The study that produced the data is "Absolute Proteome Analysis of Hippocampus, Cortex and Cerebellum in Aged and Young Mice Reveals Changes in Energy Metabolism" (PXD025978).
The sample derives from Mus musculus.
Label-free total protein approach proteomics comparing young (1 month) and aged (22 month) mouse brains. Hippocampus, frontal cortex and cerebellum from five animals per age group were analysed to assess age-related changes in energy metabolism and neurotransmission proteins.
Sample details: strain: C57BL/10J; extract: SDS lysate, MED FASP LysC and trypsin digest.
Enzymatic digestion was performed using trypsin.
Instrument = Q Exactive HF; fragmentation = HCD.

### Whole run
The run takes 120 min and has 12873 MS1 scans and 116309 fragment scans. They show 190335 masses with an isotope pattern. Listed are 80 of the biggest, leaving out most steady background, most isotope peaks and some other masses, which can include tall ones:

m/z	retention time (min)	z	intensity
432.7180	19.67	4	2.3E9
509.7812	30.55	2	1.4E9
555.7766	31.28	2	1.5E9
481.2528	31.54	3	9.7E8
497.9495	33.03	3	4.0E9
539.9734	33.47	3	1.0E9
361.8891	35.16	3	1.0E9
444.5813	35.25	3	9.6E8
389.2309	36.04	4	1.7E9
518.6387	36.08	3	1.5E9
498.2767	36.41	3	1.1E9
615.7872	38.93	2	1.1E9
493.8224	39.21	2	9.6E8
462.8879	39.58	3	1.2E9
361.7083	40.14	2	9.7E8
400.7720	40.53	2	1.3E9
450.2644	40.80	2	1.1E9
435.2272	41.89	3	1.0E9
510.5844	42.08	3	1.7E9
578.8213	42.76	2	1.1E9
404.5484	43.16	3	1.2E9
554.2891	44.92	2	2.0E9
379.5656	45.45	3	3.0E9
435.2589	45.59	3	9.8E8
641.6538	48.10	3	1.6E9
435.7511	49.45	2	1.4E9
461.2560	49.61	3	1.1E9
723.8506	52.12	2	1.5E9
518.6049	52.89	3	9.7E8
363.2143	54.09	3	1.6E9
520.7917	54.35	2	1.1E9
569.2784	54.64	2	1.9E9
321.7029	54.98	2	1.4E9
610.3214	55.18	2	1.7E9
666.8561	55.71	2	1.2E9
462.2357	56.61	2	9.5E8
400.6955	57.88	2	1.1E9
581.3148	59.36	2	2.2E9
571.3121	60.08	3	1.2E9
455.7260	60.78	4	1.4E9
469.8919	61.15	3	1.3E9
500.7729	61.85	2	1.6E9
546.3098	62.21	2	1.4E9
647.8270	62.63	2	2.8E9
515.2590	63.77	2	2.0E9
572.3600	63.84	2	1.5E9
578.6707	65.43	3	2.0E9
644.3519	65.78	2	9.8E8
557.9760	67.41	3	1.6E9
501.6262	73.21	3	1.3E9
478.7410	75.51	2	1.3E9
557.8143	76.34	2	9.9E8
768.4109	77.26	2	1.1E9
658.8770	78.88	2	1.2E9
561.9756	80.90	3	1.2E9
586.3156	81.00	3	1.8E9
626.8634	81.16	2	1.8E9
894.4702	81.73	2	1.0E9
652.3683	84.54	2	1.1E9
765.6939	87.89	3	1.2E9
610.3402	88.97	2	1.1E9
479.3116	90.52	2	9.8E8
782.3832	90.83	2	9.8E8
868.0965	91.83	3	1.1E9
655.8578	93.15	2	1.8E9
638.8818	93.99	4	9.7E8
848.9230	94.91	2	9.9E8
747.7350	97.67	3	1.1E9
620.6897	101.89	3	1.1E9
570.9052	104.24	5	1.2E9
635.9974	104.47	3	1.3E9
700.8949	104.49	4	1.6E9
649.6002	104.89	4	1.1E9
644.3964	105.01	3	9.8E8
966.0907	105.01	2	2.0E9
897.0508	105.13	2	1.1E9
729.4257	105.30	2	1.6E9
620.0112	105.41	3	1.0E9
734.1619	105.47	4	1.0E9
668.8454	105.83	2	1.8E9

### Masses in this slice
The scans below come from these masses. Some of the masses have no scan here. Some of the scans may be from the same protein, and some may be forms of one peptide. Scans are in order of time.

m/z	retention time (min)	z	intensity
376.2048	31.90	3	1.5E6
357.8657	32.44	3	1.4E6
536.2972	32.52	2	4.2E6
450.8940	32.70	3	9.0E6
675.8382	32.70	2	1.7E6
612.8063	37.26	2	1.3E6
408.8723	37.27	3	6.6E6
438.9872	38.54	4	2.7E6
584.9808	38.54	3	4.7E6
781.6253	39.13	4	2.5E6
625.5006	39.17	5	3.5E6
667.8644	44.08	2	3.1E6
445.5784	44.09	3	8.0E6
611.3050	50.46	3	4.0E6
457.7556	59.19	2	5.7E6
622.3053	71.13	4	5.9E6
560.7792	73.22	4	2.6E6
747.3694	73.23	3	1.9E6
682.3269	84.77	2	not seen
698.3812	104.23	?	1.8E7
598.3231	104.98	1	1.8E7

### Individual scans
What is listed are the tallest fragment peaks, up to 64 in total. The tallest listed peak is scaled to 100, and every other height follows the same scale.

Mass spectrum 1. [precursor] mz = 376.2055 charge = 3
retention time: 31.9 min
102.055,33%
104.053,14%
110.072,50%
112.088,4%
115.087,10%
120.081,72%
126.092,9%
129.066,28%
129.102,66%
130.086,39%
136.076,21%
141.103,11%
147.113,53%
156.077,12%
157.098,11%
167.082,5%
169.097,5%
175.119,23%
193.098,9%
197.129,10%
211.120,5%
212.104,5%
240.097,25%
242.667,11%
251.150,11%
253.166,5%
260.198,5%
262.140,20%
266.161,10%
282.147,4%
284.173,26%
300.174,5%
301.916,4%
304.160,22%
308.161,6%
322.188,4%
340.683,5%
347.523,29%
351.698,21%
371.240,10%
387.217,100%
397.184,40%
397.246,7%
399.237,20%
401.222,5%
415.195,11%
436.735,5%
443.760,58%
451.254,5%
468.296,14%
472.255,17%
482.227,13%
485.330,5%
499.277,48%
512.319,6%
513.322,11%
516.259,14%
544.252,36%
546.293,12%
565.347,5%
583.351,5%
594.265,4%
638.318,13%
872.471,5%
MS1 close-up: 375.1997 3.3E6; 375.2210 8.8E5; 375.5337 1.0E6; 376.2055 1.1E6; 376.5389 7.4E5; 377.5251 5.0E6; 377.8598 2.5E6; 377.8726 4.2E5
Assignment: EERFPAIHK
Confidence: firm
Alternative assignments: -
Source protein: Endoplasmic reticulum lectin 1 (Erlec1, Q8VEH8)
Annotation:
147.113	y1+
284.173	y2+
468.296	y4+
565.347	y5+
415.195	b3+
129.102	y1-H2O+
130.086	y1-NH3+
266.161	y2-H2O+
397.184	b3-H2O+
544.252	b4-H2O+
102.055	a1+
322.188	int. AIH
110.072	imm(H)
112.088	imm(R-NH3)
120.081	imm(F)

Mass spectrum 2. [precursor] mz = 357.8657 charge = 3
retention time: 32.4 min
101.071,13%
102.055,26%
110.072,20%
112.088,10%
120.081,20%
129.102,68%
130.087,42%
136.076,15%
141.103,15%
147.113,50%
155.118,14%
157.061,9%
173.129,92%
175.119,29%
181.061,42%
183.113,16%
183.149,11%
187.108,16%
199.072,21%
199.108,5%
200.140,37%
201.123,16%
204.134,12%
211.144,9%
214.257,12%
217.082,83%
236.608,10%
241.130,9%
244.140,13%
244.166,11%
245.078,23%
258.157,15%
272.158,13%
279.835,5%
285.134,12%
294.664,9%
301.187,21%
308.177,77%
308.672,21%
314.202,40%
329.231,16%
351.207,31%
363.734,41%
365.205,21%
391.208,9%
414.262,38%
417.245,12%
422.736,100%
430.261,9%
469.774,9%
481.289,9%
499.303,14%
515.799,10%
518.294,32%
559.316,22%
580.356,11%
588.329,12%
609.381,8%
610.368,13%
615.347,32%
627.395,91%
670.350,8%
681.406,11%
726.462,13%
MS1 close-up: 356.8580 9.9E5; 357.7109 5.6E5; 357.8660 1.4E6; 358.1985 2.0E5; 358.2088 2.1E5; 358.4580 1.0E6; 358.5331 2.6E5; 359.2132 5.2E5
Assignment: DETVGRLPGK
Confidence: firm
Alternative assignments: -
Source protein: Protein XRP2 (Rp2, Q9EPK2)
Annotation:
147.113	y1+
204.134	y2+
301.187	y3+
627.395	y6+
314.202	y6++
726.462	y7+
363.734	y7++
414.262	y8++
245.078	b2+
129.102	y1-H2O+
130.087	y1-NH3+
187.108	y2-NH3+
610.368	y6-NH3+
469.774	y9-H2O++
217.082	a2+
102.055	imm(E)
112.088	imm(R-NH3)

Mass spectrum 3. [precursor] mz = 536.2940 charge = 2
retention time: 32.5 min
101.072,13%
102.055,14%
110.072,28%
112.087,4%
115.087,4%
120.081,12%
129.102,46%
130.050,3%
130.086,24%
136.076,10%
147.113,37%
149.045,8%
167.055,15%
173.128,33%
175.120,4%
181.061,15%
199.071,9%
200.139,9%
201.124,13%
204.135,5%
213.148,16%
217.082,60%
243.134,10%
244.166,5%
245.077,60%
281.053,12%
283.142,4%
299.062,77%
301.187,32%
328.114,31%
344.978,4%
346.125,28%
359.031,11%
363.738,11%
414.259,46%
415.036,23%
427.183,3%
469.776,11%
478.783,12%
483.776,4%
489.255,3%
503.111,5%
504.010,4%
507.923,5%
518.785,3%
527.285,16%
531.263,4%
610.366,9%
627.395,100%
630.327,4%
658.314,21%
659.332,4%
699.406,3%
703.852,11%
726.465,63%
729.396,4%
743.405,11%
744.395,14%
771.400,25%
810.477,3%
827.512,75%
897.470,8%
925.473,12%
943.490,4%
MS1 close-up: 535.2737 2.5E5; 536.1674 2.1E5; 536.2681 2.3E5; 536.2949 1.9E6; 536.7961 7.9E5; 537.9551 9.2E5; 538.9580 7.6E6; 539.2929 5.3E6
The same neutral mass as scan 2, at another charge and at about the same time. Recurring here: that scan's b2+, y1+, y2+, y3+, y6+, y7+, y7++ and y8++.
Assignment: DETVGRLPGK
Confidence: firm
Alternative assignments: -
Source protein: Protein XRP2 (Rp2, Q9EPK2)
Annotation:
147.113	y1+
204.135	y2+
301.187	y3+
627.395	y6+
726.465	y7+
363.738	y7++
827.512	y8+
414.259	y8++
478.783	y9++
245.077	b2+
346.125	b3+
658.314	b6+
771.400	b7+
925.473	b9+
129.102	y1-H2O+
130.086	y1-NH3+
610.366	y6-NH3+
810.477	y8-NH3+
469.776	y9-H2O++
328.114	b3-H2O+
427.183	b4-H2O+
217.082	a2+
743.405	a7+
527.285	parent-H2O++
173.128	int. TV-CO
201.124	int. TV
102.055	imm(E)
112.087	imm(R-NH3)

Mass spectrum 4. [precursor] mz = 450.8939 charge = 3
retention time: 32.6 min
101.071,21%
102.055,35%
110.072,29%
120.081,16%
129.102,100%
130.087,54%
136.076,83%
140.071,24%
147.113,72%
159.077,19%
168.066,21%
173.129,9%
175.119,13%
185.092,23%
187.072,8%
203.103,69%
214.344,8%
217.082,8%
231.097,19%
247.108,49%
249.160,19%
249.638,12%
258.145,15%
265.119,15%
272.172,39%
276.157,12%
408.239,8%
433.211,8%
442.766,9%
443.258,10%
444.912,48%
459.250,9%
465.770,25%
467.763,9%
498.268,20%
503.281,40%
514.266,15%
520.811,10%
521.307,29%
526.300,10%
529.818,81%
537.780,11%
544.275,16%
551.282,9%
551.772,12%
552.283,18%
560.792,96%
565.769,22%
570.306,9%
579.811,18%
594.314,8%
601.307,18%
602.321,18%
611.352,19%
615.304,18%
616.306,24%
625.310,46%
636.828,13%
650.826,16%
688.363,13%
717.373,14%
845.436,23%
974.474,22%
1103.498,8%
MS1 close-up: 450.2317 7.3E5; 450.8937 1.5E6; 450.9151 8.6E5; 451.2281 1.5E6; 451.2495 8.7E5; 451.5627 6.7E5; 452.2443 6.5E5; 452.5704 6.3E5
Assignment: TEDAQRVFQEK
Confidence: firm
Alternative assignments: -
Source protein: Protein XRP2 (Rp2, Q9EPK2)
Annotation:
147.113	y1+
276.157	y2+
551.282	y4+
467.763	y7++
503.281	y8++
560.792	y9++
625.310	y10++
231.097	b2+
129.102	y1-H2O+
130.087	y1-NH3+
258.145	y2-H2O+
459.250	y7-NH3++
552.283	y9-NH3++
616.306	y10-H2O++
203.103	a2+
101.071	imm(Q)
102.055	imm(E)
120.081	imm(F)

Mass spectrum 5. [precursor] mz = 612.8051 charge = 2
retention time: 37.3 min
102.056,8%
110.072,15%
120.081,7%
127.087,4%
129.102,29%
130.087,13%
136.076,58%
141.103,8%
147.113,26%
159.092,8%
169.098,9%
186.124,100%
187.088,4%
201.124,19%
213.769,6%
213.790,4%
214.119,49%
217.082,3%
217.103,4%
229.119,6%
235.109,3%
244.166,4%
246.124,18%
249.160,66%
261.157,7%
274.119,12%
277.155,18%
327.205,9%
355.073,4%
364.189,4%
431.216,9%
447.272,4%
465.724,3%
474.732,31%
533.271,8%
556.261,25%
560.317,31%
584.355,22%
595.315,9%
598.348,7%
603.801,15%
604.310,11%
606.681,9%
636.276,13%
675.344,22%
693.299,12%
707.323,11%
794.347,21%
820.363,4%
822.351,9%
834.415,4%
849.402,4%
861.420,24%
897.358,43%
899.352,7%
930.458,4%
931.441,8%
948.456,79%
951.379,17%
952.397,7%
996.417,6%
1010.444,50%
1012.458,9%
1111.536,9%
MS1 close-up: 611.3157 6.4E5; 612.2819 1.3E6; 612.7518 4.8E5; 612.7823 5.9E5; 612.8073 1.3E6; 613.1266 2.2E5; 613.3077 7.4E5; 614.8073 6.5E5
Assignment: LYSWDQREK
Confidence: firm
Alternative assignments: -
Source protein: Protein XRP2 (Rp2, Q9EPK2)
Annotation:
147.113	y1+
560.317	y4+
675.344	y5+
861.420	y6+
431.216	y6++
948.456	y7+
474.732	y7++
1111.536	y8+
556.261	y8++
277.155	b2+
364.189	b3+
129.102	y1-H2O+
130.087	y1-NH3+
930.458	y7-H2O+
465.724	y7-H2O++
931.441	b7-H2O+
249.160	a2+
603.801	parent-H2O++
246.124	int. SW-CO
274.119	int. SW
102.056	imm(E)
136.076	imm(Y)
159.092	imm(W)
Likely interfering peptide: NVLCSACSGQGGK/2 at m/z 612.28, with b2+ 214.119, y3+ 261.157, b3+ 327.205, y6+ 533.271, y7+ 636.276, y9+ 794.347, y10+ 897.358, y11+ 1010.444

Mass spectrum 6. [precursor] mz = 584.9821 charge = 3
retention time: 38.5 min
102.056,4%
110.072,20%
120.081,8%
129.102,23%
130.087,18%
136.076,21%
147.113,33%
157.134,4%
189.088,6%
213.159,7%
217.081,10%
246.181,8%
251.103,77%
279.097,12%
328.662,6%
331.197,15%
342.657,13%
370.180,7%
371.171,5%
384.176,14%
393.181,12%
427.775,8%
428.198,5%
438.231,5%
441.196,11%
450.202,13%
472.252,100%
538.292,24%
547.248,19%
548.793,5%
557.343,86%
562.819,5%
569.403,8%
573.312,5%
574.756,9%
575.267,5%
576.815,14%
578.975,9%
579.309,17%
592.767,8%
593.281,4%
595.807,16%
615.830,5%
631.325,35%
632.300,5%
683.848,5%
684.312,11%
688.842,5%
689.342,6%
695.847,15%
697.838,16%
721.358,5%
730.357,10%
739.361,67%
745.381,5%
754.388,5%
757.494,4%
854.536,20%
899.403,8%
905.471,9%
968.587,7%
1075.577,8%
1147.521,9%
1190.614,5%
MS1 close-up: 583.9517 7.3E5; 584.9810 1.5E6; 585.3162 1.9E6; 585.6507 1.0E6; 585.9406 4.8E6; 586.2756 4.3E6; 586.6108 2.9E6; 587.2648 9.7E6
Assignment: RTSSDHTNPTSPLLVK
Confidence: firm
Alternative assignments: -
Source protein: RalBP1-associated Eps domain-containing protein 1 (Reps1, O54916)
Annotation:
147.113	y1+
246.181	y2+
569.403	y5+
757.494	y7+
854.536	y8+
427.775	y8++
968.587	y9+
547.248	b5+
684.312	b6+
342.657	b6++
393.181	b7++
899.403	b8+
450.202	b8++
592.767	b11++
697.838	b13++
754.388	b14++
129.102	y1-H2O+
130.087	y1-NH3+
384.176	b7-H2O++
441.196	b8-H2O++
632.300	b12-H2O++
688.842	b13-H2O++
745.381	b14-H2O++
578.975	parent-H2O+++
579.309	parent-NH3+++
110.072	imm(H)
689.342	b13-H2O++ 13C

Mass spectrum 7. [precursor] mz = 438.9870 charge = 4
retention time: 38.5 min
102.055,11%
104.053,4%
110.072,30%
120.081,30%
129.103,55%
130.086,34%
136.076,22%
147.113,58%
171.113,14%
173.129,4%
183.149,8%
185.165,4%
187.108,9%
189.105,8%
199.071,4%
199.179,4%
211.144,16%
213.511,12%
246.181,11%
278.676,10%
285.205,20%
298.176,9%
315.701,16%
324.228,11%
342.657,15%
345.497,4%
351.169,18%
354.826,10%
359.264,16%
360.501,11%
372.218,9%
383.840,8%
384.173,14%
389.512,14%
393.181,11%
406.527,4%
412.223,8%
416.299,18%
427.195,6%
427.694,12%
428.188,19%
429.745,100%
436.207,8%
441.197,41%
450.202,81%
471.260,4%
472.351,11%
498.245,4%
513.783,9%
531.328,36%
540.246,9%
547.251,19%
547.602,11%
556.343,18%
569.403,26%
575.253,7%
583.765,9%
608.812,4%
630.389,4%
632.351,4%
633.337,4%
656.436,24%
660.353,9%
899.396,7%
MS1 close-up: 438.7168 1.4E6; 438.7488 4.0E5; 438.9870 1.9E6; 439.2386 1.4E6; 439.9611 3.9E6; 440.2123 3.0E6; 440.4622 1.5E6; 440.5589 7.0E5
The same neutral mass as scan 6, in a different charge state and at about the same time. Recurring here: that scan's b5+, b6++, b7++, b8+, b8++, y1+, y2+ and y5+.
Assignment: RTSSDHTNPTSPLLVK
Confidence: firm
Alternative assignments: -
Source protein: RalBP1-associated Eps domain-containing protein 1 (Reps1, O54916)
Annotation:
147.113	y1+
246.181	y2+
359.264	y3+
472.351	y4+
569.403	y5+
285.205	y5++
656.436	y6+
547.251	b5+
342.657	b6++
393.181	b7++
899.396	b8+
450.202	b8++
129.103	y1-H2O+
130.086	y1-NH3+
384.173	b7-H2O++
441.197	b8-H2O++
540.246	b10-H2O++
583.765	b11-H2O++
183.149	int. PL-CO
211.144	int. PL
298.176	int. SPL
324.228	int. PLL
110.072	imm(H)

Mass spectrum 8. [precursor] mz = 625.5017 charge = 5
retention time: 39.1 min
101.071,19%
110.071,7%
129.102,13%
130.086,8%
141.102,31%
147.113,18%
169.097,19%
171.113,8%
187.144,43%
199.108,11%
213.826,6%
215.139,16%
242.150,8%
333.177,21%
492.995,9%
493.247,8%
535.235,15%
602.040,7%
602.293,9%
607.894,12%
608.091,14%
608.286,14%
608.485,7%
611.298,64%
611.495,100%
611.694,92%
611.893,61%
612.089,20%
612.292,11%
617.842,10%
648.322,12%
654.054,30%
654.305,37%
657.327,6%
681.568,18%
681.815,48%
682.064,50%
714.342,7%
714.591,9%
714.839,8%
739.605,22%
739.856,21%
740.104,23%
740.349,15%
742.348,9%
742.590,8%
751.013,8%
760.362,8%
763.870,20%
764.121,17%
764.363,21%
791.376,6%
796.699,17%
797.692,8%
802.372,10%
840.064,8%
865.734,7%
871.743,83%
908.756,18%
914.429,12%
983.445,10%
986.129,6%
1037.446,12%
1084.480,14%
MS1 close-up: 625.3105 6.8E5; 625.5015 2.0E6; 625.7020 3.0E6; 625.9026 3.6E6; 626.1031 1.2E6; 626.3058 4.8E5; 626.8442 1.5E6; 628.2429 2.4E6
Assignment: APTIQPQHSHEAVRRDTDAYSDLSDGEK
Confidence: good
Alternative assignments: -
Source protein: Protein FAM131B (Fam131b, Q3TY60)
Annotation:
147.113	y1+
333.177	y3+
535.235	y5+
648.322	y6+
1084.480	y10+
751.013	y20+++
796.699	y21+++
871.743	y23+++
914.429	y24+++
611.298	y27^5
169.097	b2+
129.102	y1-H2O+
130.086	y1-NH3+
141.102	a2+
242.150	a3+
101.071	imm(Q)
110.071	imm(H)
611.495	y27^5 13C
611.694	y27^5 13C2
611.893	y27^5 13C3

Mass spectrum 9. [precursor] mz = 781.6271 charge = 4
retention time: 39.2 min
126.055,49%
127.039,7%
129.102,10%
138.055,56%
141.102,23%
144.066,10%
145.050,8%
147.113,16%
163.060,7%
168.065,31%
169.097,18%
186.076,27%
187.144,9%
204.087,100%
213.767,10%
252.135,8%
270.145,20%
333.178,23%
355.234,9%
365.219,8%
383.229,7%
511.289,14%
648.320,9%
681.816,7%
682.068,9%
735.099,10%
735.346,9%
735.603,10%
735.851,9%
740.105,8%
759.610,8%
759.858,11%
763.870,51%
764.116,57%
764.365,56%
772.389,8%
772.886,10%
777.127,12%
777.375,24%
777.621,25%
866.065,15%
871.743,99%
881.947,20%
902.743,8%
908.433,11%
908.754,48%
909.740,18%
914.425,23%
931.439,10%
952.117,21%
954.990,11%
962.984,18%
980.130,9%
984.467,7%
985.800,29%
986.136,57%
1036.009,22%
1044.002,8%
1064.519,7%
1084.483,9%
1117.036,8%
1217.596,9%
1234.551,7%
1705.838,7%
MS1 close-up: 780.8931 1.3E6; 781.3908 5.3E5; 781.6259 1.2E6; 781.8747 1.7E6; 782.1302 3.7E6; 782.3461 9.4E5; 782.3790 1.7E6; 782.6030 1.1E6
The same neutral mass as scan 8, in a different charge state and at about the same time. Shared peaks include that scan's b2+, y1+, y3+, y6+, y10+, y23+++ and y24+++.
Assignment: APTIQPQHSHEAVRRDTDAYSDLSDGEK
Confidence: good
Alternative assignments: -
Source protein: Protein FAM131B (Fam131b, Q3TY60)
Annotation:
147.113	y1+
333.178	y3+
648.320	y6+
1084.483	y10+
871.743	y23+++
914.425	y24+++
952.117	y25+++
985.800	y26+++
763.870	y27++++
169.097	b2+
270.145	b3+
383.229	b4+
511.289	b5+
962.984	b17++
129.102	y1-H2O+
252.135	b3-H2O+
365.219	b4-H2O+
141.102	a2+
355.234	a4+
777.127	parent-H2O++++
777.375	parent-NH3++++
764.116	y27++++ 13C
764.365	y27++++ 13C2
777.621	parent-NH3++++ 13C
986.136	y26+++ 13C

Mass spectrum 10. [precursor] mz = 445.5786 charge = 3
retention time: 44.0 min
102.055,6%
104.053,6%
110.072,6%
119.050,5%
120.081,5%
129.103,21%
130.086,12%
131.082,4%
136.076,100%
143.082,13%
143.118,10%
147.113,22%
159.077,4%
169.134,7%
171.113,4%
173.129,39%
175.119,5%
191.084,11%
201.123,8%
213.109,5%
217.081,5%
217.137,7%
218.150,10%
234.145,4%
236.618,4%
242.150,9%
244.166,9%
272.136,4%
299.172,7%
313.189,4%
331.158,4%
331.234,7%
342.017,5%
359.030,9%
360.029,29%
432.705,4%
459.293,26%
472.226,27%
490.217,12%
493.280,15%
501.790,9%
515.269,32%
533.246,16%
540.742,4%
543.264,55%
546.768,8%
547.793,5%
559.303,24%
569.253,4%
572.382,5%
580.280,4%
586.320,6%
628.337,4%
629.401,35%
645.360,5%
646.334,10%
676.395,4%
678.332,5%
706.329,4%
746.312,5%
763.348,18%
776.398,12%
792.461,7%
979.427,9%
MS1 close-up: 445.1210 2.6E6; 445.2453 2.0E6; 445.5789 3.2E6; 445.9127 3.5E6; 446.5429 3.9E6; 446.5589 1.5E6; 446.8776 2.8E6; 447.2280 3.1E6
Assignment: RNSNAYGIGALAK
Confidence: firm
Alternative assignments: -
Source protein: Protein FAM131B (Fam131b, Q3TY60)
Annotation:
147.113	y1+
218.150	y2+
331.234	y3+
459.293	y5+
572.382	y6+
629.401	y7+
792.461	y8+
472.226	b4+
236.618	b4++
543.264	b5+
272.136	b5++
706.329	b6+
763.348	b7+
129.103	y1-H2O+
130.086	y1-NH3+
201.123	y2-NH3+
515.269	a5+
678.332	a6+
143.118	int. GI-CO
171.113	int. GI
242.150	int. IGA
299.172	int. GIGA
313.189	int. GALA
136.076	imm(Y)

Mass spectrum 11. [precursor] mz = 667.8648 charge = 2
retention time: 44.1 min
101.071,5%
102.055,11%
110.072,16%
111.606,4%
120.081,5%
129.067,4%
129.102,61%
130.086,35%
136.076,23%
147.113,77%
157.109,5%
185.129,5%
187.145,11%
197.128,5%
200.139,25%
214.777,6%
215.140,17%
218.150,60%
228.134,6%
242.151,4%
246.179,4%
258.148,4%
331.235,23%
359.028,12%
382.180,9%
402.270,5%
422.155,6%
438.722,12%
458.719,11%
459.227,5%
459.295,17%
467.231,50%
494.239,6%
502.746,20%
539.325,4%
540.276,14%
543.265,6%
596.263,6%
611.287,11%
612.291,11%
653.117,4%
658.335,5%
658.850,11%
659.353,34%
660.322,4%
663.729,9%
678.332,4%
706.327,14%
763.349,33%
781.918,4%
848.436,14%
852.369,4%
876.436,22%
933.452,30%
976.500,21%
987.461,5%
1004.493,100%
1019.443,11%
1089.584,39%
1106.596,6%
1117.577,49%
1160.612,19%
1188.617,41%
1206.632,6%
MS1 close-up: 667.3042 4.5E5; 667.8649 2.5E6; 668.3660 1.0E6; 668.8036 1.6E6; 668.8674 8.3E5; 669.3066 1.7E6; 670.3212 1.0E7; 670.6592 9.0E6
The same neutral mass as scan 10, at another charge and at about the same time. Recurring here: scan 10's b5+, b6+, b7+, y1+, y2+, y3+ and y5+.
Assignment: RNSNAYGIGALAK
Confidence: firm
Alternative assignments: -
Source protein: Protein FAM131B (Fam131b, Q3TY60)
Annotation:
147.113	y1+
218.150	y2+
331.235	y3+
402.270	y4+
459.295	y5+
543.265	b5+
706.327	b6+
763.349	b7+
382.180	b7++
876.436	b8+
438.722	b8++
933.452	b9+
467.231	b9++
1004.493	b10+
502.746	b10++
1117.577	b11+
1188.617	b12+
129.102	y1-H2O+
130.086	y1-NH3+
200.139	y2-H2O+
1160.612	y12-H2O+
458.719	b9-NH3++
987.461	b10-NH3+
494.239	b10-NH3++
678.332	a6+
848.436	a8+
976.500	a10+
1089.584	a11+
659.353	parent-NH3++
101.071	int. GA-CO
129.067	int. GA
185.129	int. AL
228.134	int. GIG
242.151	int. IGA
136.076	imm(Y)

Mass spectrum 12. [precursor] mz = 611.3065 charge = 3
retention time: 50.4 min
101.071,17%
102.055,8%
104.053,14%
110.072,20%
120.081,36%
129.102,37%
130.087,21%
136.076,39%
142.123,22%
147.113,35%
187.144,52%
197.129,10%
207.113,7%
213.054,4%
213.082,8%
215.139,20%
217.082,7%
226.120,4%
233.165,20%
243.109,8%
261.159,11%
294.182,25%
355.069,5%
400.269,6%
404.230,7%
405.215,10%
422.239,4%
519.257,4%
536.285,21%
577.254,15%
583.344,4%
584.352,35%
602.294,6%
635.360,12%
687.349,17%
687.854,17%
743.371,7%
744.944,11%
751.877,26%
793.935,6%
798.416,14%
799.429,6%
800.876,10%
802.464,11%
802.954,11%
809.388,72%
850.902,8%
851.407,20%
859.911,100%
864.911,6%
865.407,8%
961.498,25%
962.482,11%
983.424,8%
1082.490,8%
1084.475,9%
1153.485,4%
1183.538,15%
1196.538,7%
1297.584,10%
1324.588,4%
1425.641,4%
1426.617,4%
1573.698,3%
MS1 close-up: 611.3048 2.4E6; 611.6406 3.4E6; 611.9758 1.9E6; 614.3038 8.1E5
Assignment: ITDEQRQYYVNQFK
Confidence: firm
Alternative assignments: -
Source protein: RalBP1-associated Eps domain-containing protein 1 (Reps1, O54916)
Annotation:
147.113	y1+
294.182	y2+
422.239	y3+
536.285	y4+
635.360	y5+
798.416	y6+
687.349	y10++
751.877	y11++
809.388	y12++
859.911	y13++
215.139	b2+
743.371	b6+
129.102	y1-H2O+
130.087	y1-NH3+
404.230	y3-H2O+
405.215	y3-NH3+
519.257	y4-NH3+
800.876	y12-NH3++
850.902	y13-H2O++
851.407	y13-NH3++
197.129	b2-H2O+
187.144	a2+
217.082	int. TD
243.109	int. NQ
101.071	imm(Q)
102.055	imm(E)
120.081	imm(F)
136.076	imm(Y)
687.854	y10++ 13C

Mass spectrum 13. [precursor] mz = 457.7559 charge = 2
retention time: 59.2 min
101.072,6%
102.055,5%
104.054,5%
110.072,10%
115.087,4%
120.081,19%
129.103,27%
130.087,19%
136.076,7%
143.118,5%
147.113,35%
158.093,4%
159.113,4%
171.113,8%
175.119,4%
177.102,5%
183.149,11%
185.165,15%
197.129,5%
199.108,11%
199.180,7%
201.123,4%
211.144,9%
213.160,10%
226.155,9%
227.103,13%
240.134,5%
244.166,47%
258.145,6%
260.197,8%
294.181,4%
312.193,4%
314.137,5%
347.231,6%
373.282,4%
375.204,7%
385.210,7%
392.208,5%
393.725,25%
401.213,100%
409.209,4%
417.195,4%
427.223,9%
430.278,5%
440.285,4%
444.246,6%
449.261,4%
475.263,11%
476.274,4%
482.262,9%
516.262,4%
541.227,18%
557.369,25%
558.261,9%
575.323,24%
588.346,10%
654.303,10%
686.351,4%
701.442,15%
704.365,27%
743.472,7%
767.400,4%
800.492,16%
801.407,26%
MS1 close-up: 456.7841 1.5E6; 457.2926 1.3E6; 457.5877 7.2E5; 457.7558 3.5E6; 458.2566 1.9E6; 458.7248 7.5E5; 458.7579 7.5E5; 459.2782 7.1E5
Assignment: LPESLMPK
Confidence: firm
Alternative assignments: -
Source protein: RalBP1-associated Eps domain-containing protein 1 (Reps1, O54916)
Annotation:
147.113	y1+
244.166	y2+
375.204	y3+
575.323	y5+
704.365	y6+
401.213	y7++
211.144	b2+
427.223	b4+
129.103	y1-H2O+
130.087	y1-NH3+
226.155	y2-H2O+
686.351	y6-H2O+
392.208	y7-H2O++
409.209	b4-H2O+
183.149	a2+
312.193	a3+
199.108	int. PE-CO
201.123	int. SL
227.103	int. PE
314.137	int. PES
558.261	int. PESLM
102.055	imm(E)
104.054	imm(M)

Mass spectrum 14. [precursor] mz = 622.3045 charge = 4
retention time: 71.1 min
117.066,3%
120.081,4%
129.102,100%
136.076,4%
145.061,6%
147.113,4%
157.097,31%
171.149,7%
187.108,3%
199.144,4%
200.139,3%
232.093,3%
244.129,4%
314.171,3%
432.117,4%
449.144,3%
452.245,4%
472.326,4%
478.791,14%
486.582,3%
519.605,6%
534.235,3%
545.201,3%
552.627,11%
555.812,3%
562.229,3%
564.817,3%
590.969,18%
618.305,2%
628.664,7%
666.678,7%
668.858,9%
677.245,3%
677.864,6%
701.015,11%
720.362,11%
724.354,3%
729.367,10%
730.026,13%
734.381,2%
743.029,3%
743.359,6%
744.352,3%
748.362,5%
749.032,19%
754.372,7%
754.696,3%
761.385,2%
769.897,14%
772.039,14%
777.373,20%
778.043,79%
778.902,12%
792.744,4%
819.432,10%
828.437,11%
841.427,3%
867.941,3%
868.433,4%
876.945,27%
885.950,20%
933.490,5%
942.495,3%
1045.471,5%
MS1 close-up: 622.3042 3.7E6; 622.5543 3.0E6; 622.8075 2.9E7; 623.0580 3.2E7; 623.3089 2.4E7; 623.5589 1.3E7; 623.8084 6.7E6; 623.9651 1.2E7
Assignment: no confident match

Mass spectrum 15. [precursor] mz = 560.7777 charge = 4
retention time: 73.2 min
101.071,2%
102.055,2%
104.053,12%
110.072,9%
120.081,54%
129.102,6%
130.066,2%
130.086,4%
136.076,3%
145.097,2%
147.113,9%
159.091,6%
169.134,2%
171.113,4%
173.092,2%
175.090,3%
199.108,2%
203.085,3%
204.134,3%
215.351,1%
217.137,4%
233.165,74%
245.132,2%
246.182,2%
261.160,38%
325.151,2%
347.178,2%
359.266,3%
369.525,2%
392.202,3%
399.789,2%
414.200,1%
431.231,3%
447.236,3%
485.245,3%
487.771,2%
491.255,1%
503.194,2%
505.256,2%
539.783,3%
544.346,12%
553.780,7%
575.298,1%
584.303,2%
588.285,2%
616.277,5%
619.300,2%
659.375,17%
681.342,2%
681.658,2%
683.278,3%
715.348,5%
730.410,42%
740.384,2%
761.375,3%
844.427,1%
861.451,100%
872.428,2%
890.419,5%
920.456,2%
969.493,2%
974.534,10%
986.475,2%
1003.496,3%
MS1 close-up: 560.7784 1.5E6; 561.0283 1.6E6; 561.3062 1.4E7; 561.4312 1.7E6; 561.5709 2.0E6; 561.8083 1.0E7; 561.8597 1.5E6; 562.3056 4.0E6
Assignment: PTAMGQGRVAHMIEWQGWGK
Confidence: firm
Alternative assignments: -
Source protein: Protein FAM131B (Fam131b, Q3TY60)
Annotation:
147.113	y1+
204.134	y2+
447.236	y4+
575.298	y5+
761.375	y6+
890.419	y7+
1003.496	y8+
920.456	y16++
681.342	y18+++
199.108	b2+
969.493	b10+
485.245	b10++
553.780	b11++
369.525	b11+++
619.300	b12++
129.102	y1-H2O+
130.086	y1-NH3+
986.475	y8-NH3+
171.113	a2+
101.071	imm(Q)
102.055	imm(E)
104.053	imm(M)
110.072	imm(H)
159.091	imm(W)

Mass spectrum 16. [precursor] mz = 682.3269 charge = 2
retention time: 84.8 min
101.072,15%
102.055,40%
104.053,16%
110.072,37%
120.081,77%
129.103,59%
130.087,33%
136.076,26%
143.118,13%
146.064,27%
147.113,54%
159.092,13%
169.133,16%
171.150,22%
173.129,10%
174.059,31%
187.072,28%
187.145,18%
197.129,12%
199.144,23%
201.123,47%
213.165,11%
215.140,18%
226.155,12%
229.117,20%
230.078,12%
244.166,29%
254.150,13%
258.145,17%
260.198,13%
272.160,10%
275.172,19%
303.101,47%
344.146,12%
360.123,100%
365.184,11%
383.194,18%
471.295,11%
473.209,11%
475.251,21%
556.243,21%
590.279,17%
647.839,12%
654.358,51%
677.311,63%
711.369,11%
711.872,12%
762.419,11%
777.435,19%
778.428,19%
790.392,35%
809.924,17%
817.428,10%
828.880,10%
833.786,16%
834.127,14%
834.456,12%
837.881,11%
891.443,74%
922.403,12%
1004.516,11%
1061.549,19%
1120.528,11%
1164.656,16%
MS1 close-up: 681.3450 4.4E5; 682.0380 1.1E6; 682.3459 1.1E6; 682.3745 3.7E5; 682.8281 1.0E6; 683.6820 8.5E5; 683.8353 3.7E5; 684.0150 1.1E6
Assignment: [+42.0106]-MEGLTLSDAEQK
Confidence: firm
Alternative assignments: -
Source protein: RalBP1-associated Eps domain-containing protein 1 (Reps1, O54916)
Annotation:
147.113	y1+
275.172	y2+
475.251	y4+
590.279	y5+
677.311	y6+
790.392	y7+
891.443	y8+
1061.549	y10+
174.059	b1+
303.101	b2+
360.123	b3+
473.209	b4+
129.103	y1-H2O+
130.087	y1-NH3+
258.145	y2-NH3+
556.243	b5-H2O+
146.064	a1+
173.129	int. LS-CO
187.072	int. EG
187.145	int. LT-CO
197.129	int. LT-H2O
201.123	int. LS
215.140	int. LT
254.150	int. GLT-H2O
272.160	int. GLT
101.072	imm(Q)
102.055	imm(E)
104.053	imm(M)

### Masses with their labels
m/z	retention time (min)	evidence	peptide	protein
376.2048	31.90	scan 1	EERFPAIHK	Erlec1
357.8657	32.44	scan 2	DETVGRLPGK	Rp2
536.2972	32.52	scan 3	DETVGRLPGK	Rp2
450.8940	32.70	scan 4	TEDAQRVFQEK	Rp2
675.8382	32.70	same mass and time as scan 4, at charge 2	TEDAQRVFQEK	Rp2
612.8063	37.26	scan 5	LYSWDQREK	Rp2
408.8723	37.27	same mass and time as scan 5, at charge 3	LYSWDQREK	Rp2
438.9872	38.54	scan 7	RTSSDHTNPTSPLLVK	Reps1
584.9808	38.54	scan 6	RTSSDHTNPTSPLLVK	Reps1
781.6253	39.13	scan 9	APTIQPQHSHEAVRRDTDAYSDLSDGEK	Fam131b
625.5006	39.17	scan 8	APTIQPQHSHEAVRRDTDAYSDLSDGEK	Fam131b
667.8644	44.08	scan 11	RNSNAYGIGALAK	Fam131b
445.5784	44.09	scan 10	RNSNAYGIGALAK	Fam131b
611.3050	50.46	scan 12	ITDEQRQYYVNQFK	Reps1
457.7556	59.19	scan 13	LPESLMPK	Reps1
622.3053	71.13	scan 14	not assigned	-
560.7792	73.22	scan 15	PTAMGQGRVAHMIEWQGWGK	Fam131b
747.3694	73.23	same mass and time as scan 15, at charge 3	PTAMGQGRVAHMIEWQGWGK	Fam131b
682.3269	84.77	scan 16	[+42.0106]-MEGLTLSDAEQK	Reps1
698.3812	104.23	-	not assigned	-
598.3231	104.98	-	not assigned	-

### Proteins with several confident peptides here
- Scans 2, 3, 4 and 5: 3 peptides of Protein XRP2 (Rp2, Q9EPK2). These scans cover residues 23-31, 44-53 and 271-281 of its 347 residues.
- Scans 6, 7, 12, 13 and 16: 4 peptides of RalBP1-associated Eps domain-containing protein 1 (Reps1, O54916). These scans cover residues 1-12, 281-294, 363-370 and 472-487 of its 795 residues.
- Scans 8, 9, 10, 11 and 15: 3 peptides of Protein FAM131B (Fam131b, Q3TY60). These scans cover residues 45-57 and 74-121 of its 332 residues.